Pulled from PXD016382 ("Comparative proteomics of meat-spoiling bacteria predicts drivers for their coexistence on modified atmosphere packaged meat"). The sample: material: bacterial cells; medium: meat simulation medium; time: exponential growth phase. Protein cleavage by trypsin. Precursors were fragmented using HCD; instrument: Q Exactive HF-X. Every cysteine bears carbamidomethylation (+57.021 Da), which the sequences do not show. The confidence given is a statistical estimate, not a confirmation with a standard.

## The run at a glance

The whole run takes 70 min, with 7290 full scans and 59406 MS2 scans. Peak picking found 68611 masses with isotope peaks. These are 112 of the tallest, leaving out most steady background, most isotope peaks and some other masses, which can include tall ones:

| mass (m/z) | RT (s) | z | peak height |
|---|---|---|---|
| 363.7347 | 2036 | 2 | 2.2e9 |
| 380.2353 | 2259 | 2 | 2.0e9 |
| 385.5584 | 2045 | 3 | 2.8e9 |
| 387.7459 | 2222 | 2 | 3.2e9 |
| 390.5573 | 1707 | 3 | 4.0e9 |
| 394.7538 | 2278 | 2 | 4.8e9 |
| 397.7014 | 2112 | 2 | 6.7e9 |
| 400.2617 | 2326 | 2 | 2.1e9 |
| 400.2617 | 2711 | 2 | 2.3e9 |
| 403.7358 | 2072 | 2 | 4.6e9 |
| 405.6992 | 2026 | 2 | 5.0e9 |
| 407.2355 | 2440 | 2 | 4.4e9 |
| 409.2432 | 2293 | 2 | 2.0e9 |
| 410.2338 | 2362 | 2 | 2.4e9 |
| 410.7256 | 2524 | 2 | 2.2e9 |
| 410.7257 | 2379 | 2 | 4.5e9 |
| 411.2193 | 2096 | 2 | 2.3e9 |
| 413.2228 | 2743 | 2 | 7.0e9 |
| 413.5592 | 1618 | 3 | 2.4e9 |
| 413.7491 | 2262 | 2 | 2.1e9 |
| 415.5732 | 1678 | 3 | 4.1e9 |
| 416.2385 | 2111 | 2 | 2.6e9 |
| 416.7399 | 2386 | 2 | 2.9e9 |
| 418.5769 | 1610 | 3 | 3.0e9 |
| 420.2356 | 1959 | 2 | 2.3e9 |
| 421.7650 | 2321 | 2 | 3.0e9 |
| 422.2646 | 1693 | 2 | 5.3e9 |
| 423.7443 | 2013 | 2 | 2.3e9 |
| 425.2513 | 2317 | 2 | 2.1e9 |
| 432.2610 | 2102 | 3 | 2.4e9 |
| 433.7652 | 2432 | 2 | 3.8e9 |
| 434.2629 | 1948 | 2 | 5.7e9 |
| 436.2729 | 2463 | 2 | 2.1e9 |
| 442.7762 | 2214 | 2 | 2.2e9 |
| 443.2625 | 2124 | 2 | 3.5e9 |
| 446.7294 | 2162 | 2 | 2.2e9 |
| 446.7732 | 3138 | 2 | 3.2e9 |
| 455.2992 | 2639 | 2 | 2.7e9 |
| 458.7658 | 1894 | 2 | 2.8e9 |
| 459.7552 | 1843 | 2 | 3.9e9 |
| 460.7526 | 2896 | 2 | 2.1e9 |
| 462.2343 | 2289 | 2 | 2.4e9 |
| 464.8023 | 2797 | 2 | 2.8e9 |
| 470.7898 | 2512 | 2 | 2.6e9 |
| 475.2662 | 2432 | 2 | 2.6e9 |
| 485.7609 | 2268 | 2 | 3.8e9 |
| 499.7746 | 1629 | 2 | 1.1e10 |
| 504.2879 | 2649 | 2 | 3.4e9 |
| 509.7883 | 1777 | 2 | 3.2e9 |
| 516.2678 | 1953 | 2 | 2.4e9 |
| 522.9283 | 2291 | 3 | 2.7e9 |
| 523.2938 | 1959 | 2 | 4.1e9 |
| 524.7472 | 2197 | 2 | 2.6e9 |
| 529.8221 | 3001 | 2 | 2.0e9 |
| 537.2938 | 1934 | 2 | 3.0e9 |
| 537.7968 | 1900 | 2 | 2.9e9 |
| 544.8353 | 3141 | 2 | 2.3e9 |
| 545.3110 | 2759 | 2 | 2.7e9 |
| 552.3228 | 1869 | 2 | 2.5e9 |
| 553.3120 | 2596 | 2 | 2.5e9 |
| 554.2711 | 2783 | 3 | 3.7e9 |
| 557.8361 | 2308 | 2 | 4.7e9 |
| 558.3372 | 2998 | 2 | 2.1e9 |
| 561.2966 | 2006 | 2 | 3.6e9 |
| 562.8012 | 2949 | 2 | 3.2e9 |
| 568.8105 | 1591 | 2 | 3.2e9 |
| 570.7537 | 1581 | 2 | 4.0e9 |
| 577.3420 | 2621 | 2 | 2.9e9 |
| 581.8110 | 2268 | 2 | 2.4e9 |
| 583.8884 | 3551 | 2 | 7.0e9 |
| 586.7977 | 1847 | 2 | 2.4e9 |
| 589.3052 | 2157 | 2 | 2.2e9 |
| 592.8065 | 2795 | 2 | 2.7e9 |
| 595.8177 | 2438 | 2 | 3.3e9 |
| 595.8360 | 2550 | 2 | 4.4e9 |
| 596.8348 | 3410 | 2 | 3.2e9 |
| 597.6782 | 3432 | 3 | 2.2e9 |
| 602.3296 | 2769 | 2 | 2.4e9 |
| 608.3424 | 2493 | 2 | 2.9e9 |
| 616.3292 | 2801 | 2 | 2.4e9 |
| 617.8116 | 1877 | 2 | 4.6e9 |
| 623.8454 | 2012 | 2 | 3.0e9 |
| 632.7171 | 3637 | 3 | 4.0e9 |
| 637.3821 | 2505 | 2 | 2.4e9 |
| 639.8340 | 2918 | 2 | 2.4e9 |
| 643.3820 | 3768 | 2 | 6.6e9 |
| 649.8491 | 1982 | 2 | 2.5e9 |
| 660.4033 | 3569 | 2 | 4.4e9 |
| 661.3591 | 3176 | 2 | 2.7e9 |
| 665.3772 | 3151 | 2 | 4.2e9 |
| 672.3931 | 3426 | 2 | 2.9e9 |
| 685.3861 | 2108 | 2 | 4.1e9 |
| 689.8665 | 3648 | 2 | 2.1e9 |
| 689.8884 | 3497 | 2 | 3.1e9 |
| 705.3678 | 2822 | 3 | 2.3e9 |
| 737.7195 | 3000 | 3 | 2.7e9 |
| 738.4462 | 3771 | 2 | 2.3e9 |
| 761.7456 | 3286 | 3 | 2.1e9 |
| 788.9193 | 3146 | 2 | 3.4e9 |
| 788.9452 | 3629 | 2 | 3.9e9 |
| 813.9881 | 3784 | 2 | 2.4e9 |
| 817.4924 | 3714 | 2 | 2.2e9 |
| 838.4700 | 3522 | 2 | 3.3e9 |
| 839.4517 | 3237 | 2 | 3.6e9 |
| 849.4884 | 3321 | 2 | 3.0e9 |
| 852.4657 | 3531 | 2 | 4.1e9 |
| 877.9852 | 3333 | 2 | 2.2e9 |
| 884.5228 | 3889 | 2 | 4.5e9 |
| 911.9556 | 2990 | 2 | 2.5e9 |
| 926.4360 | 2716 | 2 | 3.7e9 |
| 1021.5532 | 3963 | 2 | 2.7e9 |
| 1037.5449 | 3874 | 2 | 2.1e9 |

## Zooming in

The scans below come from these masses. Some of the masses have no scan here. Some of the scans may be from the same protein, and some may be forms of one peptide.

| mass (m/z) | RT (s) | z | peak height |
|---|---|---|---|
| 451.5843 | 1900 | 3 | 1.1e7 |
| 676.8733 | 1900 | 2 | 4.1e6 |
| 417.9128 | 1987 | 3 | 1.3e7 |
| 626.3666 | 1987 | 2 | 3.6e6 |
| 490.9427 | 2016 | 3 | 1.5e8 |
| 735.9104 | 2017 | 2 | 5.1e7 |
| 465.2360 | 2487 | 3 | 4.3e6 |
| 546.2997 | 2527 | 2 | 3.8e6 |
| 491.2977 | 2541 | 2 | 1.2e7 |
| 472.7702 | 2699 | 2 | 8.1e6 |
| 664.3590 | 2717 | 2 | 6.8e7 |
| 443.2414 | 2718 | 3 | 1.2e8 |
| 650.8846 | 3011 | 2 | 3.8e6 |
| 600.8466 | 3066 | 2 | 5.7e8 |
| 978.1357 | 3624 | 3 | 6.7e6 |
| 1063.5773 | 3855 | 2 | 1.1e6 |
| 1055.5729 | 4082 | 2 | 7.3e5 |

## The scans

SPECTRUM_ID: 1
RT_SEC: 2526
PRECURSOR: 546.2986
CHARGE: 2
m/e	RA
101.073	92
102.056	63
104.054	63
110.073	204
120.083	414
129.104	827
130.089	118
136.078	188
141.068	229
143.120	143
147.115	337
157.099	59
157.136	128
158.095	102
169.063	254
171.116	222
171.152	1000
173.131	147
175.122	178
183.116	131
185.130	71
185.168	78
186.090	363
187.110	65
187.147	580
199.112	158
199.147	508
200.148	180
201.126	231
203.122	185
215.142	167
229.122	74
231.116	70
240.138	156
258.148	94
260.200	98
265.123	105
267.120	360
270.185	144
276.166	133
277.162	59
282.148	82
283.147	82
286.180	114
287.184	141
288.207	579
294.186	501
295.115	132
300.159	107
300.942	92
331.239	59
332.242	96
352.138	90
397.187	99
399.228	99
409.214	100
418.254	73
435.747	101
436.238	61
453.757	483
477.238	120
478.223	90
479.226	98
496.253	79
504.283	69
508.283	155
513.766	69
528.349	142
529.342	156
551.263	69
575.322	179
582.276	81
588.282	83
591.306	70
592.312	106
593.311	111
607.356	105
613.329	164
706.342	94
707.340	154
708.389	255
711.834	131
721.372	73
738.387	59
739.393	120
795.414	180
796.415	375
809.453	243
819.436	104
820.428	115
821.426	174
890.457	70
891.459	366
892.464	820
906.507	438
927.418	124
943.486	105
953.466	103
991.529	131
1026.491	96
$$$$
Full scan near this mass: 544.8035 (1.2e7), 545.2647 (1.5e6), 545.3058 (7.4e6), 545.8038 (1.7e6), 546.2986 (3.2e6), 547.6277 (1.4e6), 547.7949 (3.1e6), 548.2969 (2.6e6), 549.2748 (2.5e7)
Peaks accounted for: -
Top candidate: none found

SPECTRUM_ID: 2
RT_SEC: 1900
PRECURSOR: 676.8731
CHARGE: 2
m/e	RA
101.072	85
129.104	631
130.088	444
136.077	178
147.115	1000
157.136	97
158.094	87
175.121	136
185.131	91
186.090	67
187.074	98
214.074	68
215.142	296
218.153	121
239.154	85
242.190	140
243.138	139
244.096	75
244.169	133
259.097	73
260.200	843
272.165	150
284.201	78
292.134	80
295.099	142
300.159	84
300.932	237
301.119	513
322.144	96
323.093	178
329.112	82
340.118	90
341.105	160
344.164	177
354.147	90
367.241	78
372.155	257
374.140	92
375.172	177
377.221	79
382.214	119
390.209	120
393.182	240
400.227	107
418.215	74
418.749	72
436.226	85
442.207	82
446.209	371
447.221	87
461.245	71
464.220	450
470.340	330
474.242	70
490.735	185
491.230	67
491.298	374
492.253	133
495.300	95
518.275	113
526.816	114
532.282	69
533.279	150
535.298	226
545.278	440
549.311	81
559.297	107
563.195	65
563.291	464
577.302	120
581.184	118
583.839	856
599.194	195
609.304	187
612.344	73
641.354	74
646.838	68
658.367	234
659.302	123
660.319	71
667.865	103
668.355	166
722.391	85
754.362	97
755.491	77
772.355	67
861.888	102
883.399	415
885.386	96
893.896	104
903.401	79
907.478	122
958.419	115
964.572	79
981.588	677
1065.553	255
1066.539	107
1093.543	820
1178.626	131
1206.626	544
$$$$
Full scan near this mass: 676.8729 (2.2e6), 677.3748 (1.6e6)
Peaks accounted for: y1 +K at 147.115, y2 +L at 260.200, y4 +PI at 470.340, y6 +RE at 755.491, y8 +PE at 981.588, y8^2+ at 491.298, y9^2+ +A at 526.816, y10^2+ +N at 583.839, y11^2+ +D at 641.354, b2 +AD at 187.074, b3 +N at 301.119, b4 +A at 372.155, b7 +PER at 754.362, b8 +E at 883.399, b8^2+ at 442.207, b9^2+ +P at 490.735, b10 +I at 1093.543, b11 +L at 1206.626, y1-18 at 129.104, y1-17 at 130.088, y2-18 at 242.190, b4-18 at 354.147, a4 at 344.164, a10 at 1065.553, prec-18^2+ at 667.865, prec-17^2+ at 668.355, int. NA-28 at 158.094, int. NA at 186.090, int. PEREP at 609.304, int. PEREPI at 722.391
Top candidate: ADNAPEREPILK
Probability correct: 99%

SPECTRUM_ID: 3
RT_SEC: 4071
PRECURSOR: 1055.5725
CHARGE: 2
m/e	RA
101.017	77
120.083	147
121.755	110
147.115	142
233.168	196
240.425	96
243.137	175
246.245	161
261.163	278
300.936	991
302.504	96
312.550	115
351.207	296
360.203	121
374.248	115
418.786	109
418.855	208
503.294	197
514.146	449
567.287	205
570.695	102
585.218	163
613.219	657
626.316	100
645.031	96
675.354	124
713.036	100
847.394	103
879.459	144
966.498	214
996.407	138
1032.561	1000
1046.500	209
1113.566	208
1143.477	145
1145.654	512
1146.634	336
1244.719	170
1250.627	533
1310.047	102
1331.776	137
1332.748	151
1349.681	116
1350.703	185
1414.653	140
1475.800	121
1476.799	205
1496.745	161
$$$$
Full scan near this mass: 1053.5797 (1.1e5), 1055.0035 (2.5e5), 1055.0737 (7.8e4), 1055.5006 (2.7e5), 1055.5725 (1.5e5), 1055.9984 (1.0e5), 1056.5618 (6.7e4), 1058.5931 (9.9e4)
Peaks accounted for: y3 +GQR at 360.203, y9 at 1032.561, y10 +L at 1145.654, y11 +V at 1244.719, y14 +GSS at 1475.800, b2 +LF at 261.163, b3 +L at 374.248, b4 +E at 503.294, a2 at 233.168, imm F at 120.083, y14 13C at 1476.799
Top candidate: LFLEMGSSVLPFSVLEGQR picked at isotope +1
Probability correct: 90%

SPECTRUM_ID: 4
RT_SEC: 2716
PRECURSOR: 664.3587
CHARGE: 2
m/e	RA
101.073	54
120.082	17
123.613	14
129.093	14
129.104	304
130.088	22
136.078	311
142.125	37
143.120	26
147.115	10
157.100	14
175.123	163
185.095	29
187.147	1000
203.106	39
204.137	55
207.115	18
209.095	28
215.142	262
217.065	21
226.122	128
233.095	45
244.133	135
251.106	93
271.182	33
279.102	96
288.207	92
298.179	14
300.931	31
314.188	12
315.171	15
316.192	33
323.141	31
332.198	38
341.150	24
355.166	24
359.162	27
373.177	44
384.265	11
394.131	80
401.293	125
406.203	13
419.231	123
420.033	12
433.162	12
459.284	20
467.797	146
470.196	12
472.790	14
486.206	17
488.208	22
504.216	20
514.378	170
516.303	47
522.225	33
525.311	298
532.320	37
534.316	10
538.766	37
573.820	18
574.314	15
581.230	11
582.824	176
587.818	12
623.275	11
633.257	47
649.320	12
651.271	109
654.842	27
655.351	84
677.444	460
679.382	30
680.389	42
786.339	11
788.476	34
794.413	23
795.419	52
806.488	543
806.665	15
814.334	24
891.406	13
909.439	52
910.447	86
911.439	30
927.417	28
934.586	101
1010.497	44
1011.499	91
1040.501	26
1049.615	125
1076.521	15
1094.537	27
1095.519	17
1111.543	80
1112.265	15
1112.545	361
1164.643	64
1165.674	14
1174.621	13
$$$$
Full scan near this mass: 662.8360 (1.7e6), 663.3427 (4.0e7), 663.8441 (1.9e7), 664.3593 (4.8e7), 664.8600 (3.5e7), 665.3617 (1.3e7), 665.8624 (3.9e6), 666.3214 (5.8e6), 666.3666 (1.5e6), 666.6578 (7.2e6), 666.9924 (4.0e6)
Peaks accounted for: y1 +R at 175.123, y2 +L at 288.207, y3 +I at 401.293, y4 +L at 514.378, y5 +Y at 677.444, y6 +E at 806.488, y7 +K at 934.586, y7^2+ at 467.797, y8 +D at 1049.615, y8^2+ at 525.311, y9 +D at 1164.643, y9^2+ at 582.824, b2 +YD at 279.102, b3 +D at 394.131, b4 +K at 522.225, b5 +E at 651.271, b6 +Y at 814.334, b7 +L at 927.417, b8 +I at 1040.501, y2-17 at 271.182, y3-17 at 384.265, y6-18 at 788.476, y7-17^2+ at 459.284, y8-18^2+ at 516.303, y9-18^2+ at 573.820, y9-17^2+ at 574.314, b4-18 at 504.216, b5-18 at 633.257, a2 at 251.106, a5 at 623.275, a6 at 786.339, prec-18^2+ at 655.351, int. DK at 244.133, int. DKE-18 at 355.166, int. DDK at 359.162, int. DKE at 373.177, int. EYL at 406.203, int. DDKE at 488.208, imm Y at 136.078
Top candidate: YDDKEYLILR
Probability correct: 99%
Looks chimeric with: TITTDDFLSQGK (2+), giving y1 at 147.115, y2 at 204.137, b2 at 215.142, b3 at 316.192, y3 at 332.198, y4 at 419.231, y5 at 532.320, y6 at 679.382, y7 at 794.413, y8 at 909.439, y9 at 1010.497, y10 at 1111.543

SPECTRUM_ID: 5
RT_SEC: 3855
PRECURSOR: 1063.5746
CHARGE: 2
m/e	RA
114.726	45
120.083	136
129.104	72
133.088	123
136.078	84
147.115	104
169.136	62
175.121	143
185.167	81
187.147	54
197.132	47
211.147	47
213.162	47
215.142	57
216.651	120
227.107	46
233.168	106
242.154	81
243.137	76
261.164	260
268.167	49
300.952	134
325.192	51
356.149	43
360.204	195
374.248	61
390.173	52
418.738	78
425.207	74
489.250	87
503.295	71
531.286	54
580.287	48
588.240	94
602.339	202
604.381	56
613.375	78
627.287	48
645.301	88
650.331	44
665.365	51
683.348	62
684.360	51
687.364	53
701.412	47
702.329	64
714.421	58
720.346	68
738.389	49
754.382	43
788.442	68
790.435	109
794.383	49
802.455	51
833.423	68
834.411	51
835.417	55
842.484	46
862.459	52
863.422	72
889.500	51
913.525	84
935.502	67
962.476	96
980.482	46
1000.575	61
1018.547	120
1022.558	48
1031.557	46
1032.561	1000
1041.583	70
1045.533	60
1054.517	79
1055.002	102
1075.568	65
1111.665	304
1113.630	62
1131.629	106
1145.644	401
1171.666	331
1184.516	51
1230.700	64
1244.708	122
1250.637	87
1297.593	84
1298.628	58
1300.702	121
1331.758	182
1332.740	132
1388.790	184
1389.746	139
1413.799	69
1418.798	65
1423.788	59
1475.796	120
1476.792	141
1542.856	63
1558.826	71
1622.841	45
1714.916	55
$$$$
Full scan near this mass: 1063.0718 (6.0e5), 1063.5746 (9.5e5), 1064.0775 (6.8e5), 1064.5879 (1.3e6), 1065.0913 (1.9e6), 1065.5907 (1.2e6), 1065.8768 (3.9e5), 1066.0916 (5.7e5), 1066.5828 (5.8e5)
Peaks accounted for: y1 +R at 175.121, y3 +GQ at 360.204, y4 +E at 489.250, y5 +L at 602.339, y6 +V at 701.412, y7 +S at 788.442, y8 +F at 935.502, y9 +P at 1032.561, y10 +L at 1145.644, y11 +V at 1244.708, y12 +S at 1331.758, y13 +S at 1418.798, y14 +G at 1475.796, y14^2+ at 738.389, y15 +M(+15.99) at 1622.841, b2 +LF at 261.164, b3 +L at 374.248, b4 +E at 503.295, b5 +M(+15.99) at 650.331, b7 +GS at 794.383, b9 +SV at 980.482, y6-17 at 684.360, b8-18 at 863.422, b9-18 at 962.476, b10-18 at 1075.568, a2 at 233.168, int. LEM(+15.99) at 390.173, imm F at 120.083, y14 13C at 1476.792
Top candidate: LFLEM(+15.99)GSSVLPFSVLEGQR picked at isotope +1
Probability correct: 99%

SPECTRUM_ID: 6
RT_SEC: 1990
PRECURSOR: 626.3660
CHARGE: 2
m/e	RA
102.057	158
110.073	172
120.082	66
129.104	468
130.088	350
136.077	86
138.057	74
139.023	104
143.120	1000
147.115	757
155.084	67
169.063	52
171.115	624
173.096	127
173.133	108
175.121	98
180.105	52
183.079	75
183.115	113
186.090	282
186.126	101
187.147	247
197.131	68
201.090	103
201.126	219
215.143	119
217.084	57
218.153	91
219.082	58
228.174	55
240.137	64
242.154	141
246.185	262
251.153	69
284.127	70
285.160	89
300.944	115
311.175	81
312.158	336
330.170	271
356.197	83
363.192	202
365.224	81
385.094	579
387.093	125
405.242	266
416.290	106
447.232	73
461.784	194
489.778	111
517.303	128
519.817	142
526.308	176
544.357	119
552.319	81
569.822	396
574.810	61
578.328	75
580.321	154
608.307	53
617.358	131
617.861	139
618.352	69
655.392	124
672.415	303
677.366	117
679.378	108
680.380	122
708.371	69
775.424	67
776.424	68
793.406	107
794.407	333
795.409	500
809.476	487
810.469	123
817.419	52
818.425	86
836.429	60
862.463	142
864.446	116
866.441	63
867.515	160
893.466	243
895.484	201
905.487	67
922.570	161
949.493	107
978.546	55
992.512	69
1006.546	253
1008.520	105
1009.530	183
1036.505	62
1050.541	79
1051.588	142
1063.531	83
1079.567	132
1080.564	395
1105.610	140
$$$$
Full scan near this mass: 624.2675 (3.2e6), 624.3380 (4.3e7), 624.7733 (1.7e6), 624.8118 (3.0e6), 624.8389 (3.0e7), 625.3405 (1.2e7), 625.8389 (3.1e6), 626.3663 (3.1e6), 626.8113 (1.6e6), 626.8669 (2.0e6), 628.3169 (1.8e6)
Peaks accounted for: y1 +K at 147.115, y2 +V at 246.185, y4 +GL at 416.290, y5 +Q at 544.357, y6 +Q at 672.415, y7 +H at 809.476, y7^2+ at 405.242, y8 +L at 922.570, y8^2+ at 461.784, y9 +E at 1051.588, y9^2+ at 526.308, y10^2+ +S at 569.822, b2 +LS at 201.126, b3 +E at 330.170, b5 +LH at 580.321, b6 +Q at 708.371, b7 +Q at 836.429, b8 +G at 893.466, b8^2+ at 447.232, b9 +L at 1006.546, b10 +V at 1105.610, y1-18 at 129.104, y1-17 at 130.088, y2-18 at 228.174, y6-17 at 655.392, y9-18^2+ at 517.303, b2-18 at 183.115, b3-18 at 312.158, b7-18 at 818.425, a2 at 173.133, a5 at 552.319, a6 at 680.380, a9 at 978.546, prec-18^2+ at 617.358, prec-17^2+ at 617.861, imm E at 102.057, imm H at 110.073
Top candidate: LSELHQQGLVK
Probability correct: 99%

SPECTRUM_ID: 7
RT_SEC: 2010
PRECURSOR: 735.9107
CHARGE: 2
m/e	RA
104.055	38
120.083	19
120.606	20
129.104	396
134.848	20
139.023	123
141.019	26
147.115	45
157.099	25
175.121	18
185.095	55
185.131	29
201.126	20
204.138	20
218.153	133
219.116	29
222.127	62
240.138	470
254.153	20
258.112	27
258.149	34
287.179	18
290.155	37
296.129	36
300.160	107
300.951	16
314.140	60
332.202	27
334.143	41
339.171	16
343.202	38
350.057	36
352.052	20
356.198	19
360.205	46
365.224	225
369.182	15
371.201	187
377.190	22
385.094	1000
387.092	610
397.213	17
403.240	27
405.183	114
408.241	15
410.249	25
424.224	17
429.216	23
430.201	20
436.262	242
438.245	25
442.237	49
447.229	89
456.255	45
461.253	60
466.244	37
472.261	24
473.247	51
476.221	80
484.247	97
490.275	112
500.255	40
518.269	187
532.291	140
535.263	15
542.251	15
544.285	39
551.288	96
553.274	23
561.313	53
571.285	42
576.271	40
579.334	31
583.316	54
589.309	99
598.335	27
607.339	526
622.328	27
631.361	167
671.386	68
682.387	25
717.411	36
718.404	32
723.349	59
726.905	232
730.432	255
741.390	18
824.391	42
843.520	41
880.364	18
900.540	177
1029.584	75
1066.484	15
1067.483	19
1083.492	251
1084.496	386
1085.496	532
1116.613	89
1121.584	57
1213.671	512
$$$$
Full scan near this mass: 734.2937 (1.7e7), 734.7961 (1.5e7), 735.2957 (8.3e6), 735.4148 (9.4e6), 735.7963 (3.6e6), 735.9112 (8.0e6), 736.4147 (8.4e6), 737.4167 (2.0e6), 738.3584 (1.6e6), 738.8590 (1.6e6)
Peaks accounted for: y1 +R at 175.121, y4 +GAG at 360.205, y5 +T at 461.253, y6 +A at 532.291, y7 +V at 631.361, y8 +V at 730.432, y9 +I at 843.520, y10 +G at 900.540, y11 +E at 1029.584, y12 +S at 1116.613, y13 +P at 1213.671, y13^2+ at 607.339, y14^2+ +K at 671.386, b2 +EK at 258.149, b4 +PS at 442.237, b5 +E at 571.285, b7 +GI at 741.390, b7^2+ at 371.201, y13-18^2+ at 598.335, b2-18 at 240.138, b4-18 at 424.224, b5-18 at 553.274, prec-18^2+ at 726.905, int. PSE-18 at 296.129, int. EGI at 300.160, int. PSE at 314.140, int. PSEGI at 484.247, int. PSEGIV at 583.316
Top candidate: EKPSEGIVVATGAGR
Probability correct: 99%

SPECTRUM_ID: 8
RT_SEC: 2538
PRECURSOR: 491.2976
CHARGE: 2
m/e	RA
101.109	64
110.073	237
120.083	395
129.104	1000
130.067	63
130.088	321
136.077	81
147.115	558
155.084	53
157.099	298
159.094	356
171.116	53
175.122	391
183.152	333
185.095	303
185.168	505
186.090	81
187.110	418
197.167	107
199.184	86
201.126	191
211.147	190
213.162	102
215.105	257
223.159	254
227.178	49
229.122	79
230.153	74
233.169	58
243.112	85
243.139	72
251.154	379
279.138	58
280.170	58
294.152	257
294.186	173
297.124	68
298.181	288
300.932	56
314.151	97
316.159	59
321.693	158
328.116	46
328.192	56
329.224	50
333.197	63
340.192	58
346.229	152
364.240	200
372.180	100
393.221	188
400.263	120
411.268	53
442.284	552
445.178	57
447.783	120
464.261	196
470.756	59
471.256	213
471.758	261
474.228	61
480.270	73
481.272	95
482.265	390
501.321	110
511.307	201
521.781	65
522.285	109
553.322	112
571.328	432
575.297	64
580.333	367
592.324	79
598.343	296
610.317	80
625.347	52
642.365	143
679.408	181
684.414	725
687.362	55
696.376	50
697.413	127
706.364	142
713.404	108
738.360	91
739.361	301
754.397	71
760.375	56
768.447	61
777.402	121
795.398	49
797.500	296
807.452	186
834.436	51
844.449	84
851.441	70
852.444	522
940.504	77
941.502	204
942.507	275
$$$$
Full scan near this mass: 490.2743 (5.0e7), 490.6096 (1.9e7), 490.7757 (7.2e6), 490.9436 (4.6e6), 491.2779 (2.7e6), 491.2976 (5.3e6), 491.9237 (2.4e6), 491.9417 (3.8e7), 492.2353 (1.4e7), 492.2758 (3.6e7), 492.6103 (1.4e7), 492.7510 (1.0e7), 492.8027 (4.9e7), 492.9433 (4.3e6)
Peaks accounted for: y1 +R at 175.122, y4 +PIG at 442.284, y5 +E at 571.328, y6 +I at 684.414, y7 +I at 797.500, y8^2+ +P at 447.783, b2 +SP at 185.095, b3 +I at 298.181, b4 +I at 411.268, y5-18 at 553.322, b3-18 at 280.170, a2 at 157.099, int. IEP at 340.192
Top candidate: SPIIEPIGR
Probability correct: 99%
Looks chimeric with: HIIFSVANQAVM(+15.99)K (3+), giving y1 at 147.115, b2 at 251.154, y2 at 294.152, b3 at 364.240, y3 at 393.221, y4 at 464.261, b4 at 511.307, y5 at 592.324, b5 at 598.343, b6 at 697.413, y6 at 706.364, b7 at 768.447, y7 at 777.402

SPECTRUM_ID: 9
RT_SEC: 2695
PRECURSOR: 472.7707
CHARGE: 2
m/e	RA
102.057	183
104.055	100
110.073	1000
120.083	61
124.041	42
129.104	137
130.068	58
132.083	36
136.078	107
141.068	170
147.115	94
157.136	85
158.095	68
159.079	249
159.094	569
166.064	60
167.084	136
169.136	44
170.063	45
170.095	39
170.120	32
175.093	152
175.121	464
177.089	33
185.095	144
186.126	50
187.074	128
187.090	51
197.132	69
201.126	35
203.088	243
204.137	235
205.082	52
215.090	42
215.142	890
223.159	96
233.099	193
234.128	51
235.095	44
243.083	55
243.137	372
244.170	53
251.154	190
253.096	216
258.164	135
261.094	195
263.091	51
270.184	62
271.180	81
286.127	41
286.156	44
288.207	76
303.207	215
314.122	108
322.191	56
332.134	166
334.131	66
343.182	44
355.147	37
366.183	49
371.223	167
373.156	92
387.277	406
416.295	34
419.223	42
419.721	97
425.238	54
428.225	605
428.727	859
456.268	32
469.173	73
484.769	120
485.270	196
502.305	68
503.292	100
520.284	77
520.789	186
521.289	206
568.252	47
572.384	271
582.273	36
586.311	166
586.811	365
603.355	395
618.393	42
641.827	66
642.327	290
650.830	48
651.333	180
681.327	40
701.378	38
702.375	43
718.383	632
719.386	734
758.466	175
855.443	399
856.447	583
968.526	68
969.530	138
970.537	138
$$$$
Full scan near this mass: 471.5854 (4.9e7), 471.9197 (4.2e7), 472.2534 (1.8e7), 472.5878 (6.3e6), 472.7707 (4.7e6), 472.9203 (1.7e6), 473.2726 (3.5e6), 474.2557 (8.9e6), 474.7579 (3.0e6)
Peaks accounted for: y1 +K at 147.115, y2 +G at 204.137, y3 +V at 303.207, y4 +I at 416.295, y6 +VG at 572.384, y7 +W at 758.466, b2 +GE at 187.074, b3 +W at 373.156, y1-18 at 129.104, y2-18 at 186.126, y7-17^2+ at 371.223, b3-18 at 355.147, a2 at 159.079, imm E at 102.057, imm W at 159.094
Top candidate: GEWVGIVGK
Probability correct: 90%
Looks chimeric with: IEMALHDTDVLR (3+), giving y1 at 175.121, b2 at 243.137, y2 at 288.207, y3 at 387.277, y4 at 502.305, y5 at 603.355, y6 at 718.383, y7 at 855.443, y8 at 968.526

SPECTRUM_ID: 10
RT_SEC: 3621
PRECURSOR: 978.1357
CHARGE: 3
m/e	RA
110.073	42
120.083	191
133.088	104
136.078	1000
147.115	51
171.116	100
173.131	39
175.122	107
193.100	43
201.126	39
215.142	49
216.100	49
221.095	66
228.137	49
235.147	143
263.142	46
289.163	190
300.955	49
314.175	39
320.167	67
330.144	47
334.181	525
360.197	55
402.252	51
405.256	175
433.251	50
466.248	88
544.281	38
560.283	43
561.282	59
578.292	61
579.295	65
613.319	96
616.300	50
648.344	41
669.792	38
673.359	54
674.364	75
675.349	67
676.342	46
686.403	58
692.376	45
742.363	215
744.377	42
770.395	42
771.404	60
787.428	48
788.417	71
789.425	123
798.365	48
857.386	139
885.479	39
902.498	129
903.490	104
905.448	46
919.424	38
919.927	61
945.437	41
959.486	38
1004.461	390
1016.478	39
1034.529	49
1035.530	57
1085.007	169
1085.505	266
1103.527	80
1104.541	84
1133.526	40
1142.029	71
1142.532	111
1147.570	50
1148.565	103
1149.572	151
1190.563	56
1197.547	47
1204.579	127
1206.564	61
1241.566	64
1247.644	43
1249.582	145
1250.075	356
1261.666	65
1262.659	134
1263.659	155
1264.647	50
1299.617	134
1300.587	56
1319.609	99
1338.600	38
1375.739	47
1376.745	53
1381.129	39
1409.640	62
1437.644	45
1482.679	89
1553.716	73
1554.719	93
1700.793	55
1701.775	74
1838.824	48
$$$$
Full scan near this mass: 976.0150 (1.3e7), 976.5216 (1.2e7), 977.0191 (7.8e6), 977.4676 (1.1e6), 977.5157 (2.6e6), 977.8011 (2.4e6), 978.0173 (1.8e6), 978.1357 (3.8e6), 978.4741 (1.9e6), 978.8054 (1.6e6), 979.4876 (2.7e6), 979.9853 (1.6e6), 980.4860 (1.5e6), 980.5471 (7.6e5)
Peaks accounted for: y1 +R at 175.122, y3 +YQ at 466.248, y4 +F at 613.319, y5 +E at 742.363, y6 +D at 857.386, y7 +F at 1004.461, y8 +V at 1103.527, y9 +T at 1204.579, y10 +D at 1319.609, y11 +Y at 1482.679, y12 +A at 1553.716, y13 +F at 1700.793, y14^2+ +H at 919.424, y17^2+ +PAY at 1085.007, y18^2+ +N(+0.98) at 1142.532, y19^2+ +Q at 1206.564, y20^2+ +S at 1250.075, y21^2+ +V at 1299.617, y22^2+ +Y at 1381.129, y23^2+ +G at 1409.640, b2 +IG at 171.116, b3 +Y at 334.181, b4 +V at 433.251, b6 +SQ at 648.344, b11^2+ at 616.300, y18-18^2+ at 1133.526, y19-18^2+ at 1197.547, y20-17^2+ at 1241.566, b14-17^2+ at 798.365, a4 at 405.256, int. TV-28 at 173.131, int. GY-28 at 193.100, int. TV at 201.126, int. SQ at 216.100, int. GY at 221.095, int. YV-28 at 235.147, int. YV at 263.142, int. GYV at 320.167, imm H at 110.073, imm F at 120.083, imm Y at 136.078, y14^2+ 13C at 919.927, y17^2+ 13C at 1085.505, y12 13C at 1554.719
Top candidate: IGYVSQN(+0.98)PAYHFAYDTVFDEFYQR picked at isotope +1
Probability correct: 55%
Alternative assignments: IGYVSQNPAYHFAYDTVFDEFYQR picked at isotope +2 (prob. 30%); IGYVSQ(+0.98)NPAYHFAYDTVFDEFYQR picked at isotope +1 (prob. 5%)

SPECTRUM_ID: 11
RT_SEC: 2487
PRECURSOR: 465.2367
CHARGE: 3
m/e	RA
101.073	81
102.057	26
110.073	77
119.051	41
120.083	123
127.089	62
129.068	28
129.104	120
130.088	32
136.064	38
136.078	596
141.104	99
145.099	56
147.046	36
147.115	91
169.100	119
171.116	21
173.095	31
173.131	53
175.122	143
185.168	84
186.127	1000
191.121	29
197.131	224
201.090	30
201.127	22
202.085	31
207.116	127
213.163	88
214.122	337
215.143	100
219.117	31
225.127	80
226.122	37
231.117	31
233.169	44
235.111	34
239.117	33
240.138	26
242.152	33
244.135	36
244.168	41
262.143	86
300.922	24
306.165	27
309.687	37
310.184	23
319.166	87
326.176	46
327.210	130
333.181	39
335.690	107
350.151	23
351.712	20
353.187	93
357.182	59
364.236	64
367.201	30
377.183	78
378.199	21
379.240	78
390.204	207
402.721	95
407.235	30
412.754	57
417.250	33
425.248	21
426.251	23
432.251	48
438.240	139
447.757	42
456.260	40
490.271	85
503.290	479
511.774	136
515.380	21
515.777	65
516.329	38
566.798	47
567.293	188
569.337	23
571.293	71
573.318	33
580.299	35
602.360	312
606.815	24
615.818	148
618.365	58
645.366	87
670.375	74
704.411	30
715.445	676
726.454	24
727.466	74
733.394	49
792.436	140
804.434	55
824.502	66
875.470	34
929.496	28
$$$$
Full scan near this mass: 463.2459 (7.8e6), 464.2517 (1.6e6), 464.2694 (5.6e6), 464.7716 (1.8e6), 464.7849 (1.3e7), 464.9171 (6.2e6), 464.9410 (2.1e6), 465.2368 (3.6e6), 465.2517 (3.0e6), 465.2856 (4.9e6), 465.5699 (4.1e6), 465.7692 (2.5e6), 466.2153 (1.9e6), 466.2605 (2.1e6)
Peaks accounted for: y1 +R at 175.122, y3 +LE at 417.250, y5 +EV at 645.366, y6 +F at 792.436, y7 +H at 929.496, y8^2+ +T at 515.777, y9^2+ +E at 580.299, y10^2+ +A at 615.818, b2 +YA at 235.111, y9-18^2+ at 571.293, y10-18^2+ at 606.815, a2 at 207.116, imm E at 102.057, imm H at 110.073, imm F at 120.083, imm Y at 136.078
Top candidate: YAETHFEVLER
Probability correct: 99%

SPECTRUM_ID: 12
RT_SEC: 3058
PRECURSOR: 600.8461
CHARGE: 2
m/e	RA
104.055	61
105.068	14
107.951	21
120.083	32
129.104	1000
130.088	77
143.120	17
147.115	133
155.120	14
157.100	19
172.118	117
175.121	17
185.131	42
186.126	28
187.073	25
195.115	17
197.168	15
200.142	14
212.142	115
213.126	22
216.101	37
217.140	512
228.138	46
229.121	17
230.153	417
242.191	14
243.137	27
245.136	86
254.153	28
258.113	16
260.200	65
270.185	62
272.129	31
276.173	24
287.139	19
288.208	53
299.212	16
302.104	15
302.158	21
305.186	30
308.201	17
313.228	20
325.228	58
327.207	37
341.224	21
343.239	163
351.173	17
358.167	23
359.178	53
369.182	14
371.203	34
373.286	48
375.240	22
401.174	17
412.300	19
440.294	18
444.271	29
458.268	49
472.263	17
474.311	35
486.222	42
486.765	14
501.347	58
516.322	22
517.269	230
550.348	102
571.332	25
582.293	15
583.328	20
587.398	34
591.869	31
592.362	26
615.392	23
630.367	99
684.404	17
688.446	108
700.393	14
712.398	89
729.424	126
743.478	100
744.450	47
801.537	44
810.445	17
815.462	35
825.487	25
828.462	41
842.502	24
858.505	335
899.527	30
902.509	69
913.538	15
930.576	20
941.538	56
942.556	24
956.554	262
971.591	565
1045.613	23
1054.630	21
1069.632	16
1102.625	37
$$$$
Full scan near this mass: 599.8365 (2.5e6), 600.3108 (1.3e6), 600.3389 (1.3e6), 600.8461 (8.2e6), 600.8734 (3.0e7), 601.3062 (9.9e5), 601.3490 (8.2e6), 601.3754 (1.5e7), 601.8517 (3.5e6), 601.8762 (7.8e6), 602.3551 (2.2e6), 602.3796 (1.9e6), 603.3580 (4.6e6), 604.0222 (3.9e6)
Peaks accounted for: y1 +K at 147.115, y3 +SA at 305.186, y5 +PD at 517.269, y7 +VL at 729.424, y8 +I at 842.502, y9 +G at 899.527, y10 +G at 956.554, y11 +I at 1069.632, b2 +MI at 245.136, b3 +G at 302.158, b4 +G at 359.178, b5 +I at 472.263, b6 +V at 571.332, b7 +L at 684.404, y1-18 at 129.104, y1-17 at 130.088, y2-18 at 200.142, y7-17 at 712.398, y8-17 at 825.487, a2 at 217.140, a5 at 444.271, int. IGG at 228.138, int. GIV at 270.185, int. GGIV at 327.207, int. IGGI at 341.224, imm M at 104.055
Top candidate: MIGGIVLPDSAK
Probability correct: 99%
Looks chimeric with: TKIDLEQLIK (2+), giving b2 at 230.153, y2 at 260.200, b3 at 343.239, y3 at 373.286, b4 at 458.268, y4 at 501.347, b6 at 700.393, y6 at 743.478, y7 at 858.505, b8 at 941.538, y8 at 971.591, b9 at 1054.630

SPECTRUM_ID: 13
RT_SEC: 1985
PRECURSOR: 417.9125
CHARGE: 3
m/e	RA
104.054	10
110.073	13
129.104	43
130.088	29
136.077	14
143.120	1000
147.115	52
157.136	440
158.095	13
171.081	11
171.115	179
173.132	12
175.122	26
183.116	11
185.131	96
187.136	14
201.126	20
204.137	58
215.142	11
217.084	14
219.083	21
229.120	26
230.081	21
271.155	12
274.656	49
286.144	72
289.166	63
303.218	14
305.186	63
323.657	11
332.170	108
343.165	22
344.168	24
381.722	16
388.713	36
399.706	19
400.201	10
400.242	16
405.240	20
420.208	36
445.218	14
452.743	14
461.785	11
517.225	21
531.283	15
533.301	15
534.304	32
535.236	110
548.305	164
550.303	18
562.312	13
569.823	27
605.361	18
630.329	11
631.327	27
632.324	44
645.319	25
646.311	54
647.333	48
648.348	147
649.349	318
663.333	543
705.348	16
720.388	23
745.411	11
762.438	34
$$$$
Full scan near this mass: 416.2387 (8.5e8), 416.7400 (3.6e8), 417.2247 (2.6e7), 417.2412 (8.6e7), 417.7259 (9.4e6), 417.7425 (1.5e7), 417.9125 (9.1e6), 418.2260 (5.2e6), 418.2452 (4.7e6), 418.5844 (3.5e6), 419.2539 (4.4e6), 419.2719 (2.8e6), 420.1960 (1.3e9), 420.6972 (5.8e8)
The same neutral mass as scan 6, at another charge and at about the same time. Shared peaks include that scan's b2, y1, y7^2+, y8^2+ and y10^2+.
Peaks accounted for: y1 +K at 147.115, y7^2+ at 405.240, y8^2+ +L at 461.785, y10^2+ +SE at 569.823, b2 +LS at 201.126, y1-18 at 129.104, y1-17 at 130.088, b2-18 at 183.116, b5-18 at 562.312, a2 at 173.132, imm H at 110.073
Top candidate: LSELHQQGLVK
Probability correct: 90%

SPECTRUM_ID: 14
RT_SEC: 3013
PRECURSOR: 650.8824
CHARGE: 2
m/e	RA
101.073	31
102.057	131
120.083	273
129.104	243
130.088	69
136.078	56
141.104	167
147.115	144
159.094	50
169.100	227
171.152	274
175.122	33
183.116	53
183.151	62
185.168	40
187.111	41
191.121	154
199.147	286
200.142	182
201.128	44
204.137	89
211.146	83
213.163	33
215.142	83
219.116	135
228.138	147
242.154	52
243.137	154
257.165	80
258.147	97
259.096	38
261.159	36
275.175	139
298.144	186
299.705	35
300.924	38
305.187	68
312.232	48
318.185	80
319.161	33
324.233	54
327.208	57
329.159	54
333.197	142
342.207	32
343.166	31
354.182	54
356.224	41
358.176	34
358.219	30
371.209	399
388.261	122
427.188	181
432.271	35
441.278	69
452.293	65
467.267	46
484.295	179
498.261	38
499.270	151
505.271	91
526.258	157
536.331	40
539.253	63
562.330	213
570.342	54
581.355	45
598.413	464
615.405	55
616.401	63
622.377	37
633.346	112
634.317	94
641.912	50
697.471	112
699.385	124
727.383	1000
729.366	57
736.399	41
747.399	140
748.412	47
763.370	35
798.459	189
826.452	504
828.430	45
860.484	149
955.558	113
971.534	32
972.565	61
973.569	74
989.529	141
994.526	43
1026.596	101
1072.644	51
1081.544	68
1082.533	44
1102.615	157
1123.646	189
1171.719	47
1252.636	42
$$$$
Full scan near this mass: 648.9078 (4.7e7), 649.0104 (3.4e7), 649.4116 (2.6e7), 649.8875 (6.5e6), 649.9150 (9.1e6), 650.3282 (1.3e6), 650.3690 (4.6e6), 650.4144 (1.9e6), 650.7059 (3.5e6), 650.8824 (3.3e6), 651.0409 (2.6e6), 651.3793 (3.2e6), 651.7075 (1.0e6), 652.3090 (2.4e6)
Peaks accounted for: y1 +K at 147.115, y2 +Q at 275.175, y4 +TE at 505.271, y5 +E at 634.317, y6 +I at 747.399, y7 +I at 860.484, y8 +E at 989.529, y9 +I at 1102.615, b2 +VV at 199.147, b3 +I at 312.232, b4 +E at 441.278, b9 at 1026.596, y1-18 at 129.104, y1-17 at 130.088, y2-18 at 257.165, y2-17 at 258.147, a2 at 171.152, imm Q at 101.073, imm E at 102.057
Top candidate: VVIEIIETEQK
Probability correct: 99%

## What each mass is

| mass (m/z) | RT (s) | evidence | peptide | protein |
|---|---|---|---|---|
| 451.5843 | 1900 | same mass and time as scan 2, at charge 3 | ADNAPEREPILK | Cobalt ABC transporter ATP-binding protein (A0A1D2LWQ2) |
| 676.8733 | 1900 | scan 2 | ADNAPEREPILK | Cobalt ABC transporter ATP-binding protein (A0A1D2LWQ2) |
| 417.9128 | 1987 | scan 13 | LSELHQQGLVK | yjbO |
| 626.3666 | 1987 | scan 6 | LSELHQQGLVK | yjbO |
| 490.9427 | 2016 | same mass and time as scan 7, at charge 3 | EKPSEGIVVATGAGR | groES |
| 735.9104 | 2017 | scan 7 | EKPSEGIVVATGAGR | groES |
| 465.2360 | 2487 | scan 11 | YAETHFEVLER | yjbO |
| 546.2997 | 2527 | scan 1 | no label | - |
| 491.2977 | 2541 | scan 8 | SPIIEPIGR | yjbO |
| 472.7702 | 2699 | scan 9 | GEWVGIVGK | Cobalt ABC transporter ATP-binding protein (A0A1D2LWQ2) |
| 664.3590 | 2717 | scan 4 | YDDKEYLILR | groES |
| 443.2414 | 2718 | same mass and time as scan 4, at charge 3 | YDDKEYLILR | groES |
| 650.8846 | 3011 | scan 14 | VVIEIIETEQK | groES |
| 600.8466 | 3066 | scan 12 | MIGGIVLPDSAK | groES |
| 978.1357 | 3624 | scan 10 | IGYVSQN(+0.98)PAYHFAYDTVFDEFYQR picked at isotope +1 (uncertain) | Cobalt ABC transporter ATP-binding protein (A0A1D2LWQ2) |
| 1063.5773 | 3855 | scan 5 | LFLEM(+15.99)GSSVLPFSVLEGQR picked at isotope +1 | Cobalt ABC transporter ATP-binding protein (A0A1D2LWQ2) |
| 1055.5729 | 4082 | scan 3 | LFLEMGSSVLPFSVLEGQR picked at isotope +1 | Cobalt ABC transporter ATP-binding protein (A0A1D2LWQ2) |

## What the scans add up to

- Scans 2, 3, 5, 9 and 10: 4 peptides of Cobalt ABC transporter ATP-binding protein (CNY62_07715, A0A1D2LWQ2). These scans cover residues 250-268, 283-294, 320-328 and 370-393 of its 551 residues.
- Scans 4, 7, 12 and 14: 4 peptides of Co-chaperonin GroES (groES, A0A2X0S2Z3). These scans cover residues 9-46 and 76-85 of its 94 residues.
- Scans 6, 8, 11 and 13: 3 peptides of Pseudouridine synthase (yjbO, A0A2X0QQA0). These scans cover residues 153-163, 178-186 and 202-212 of its 293 residues.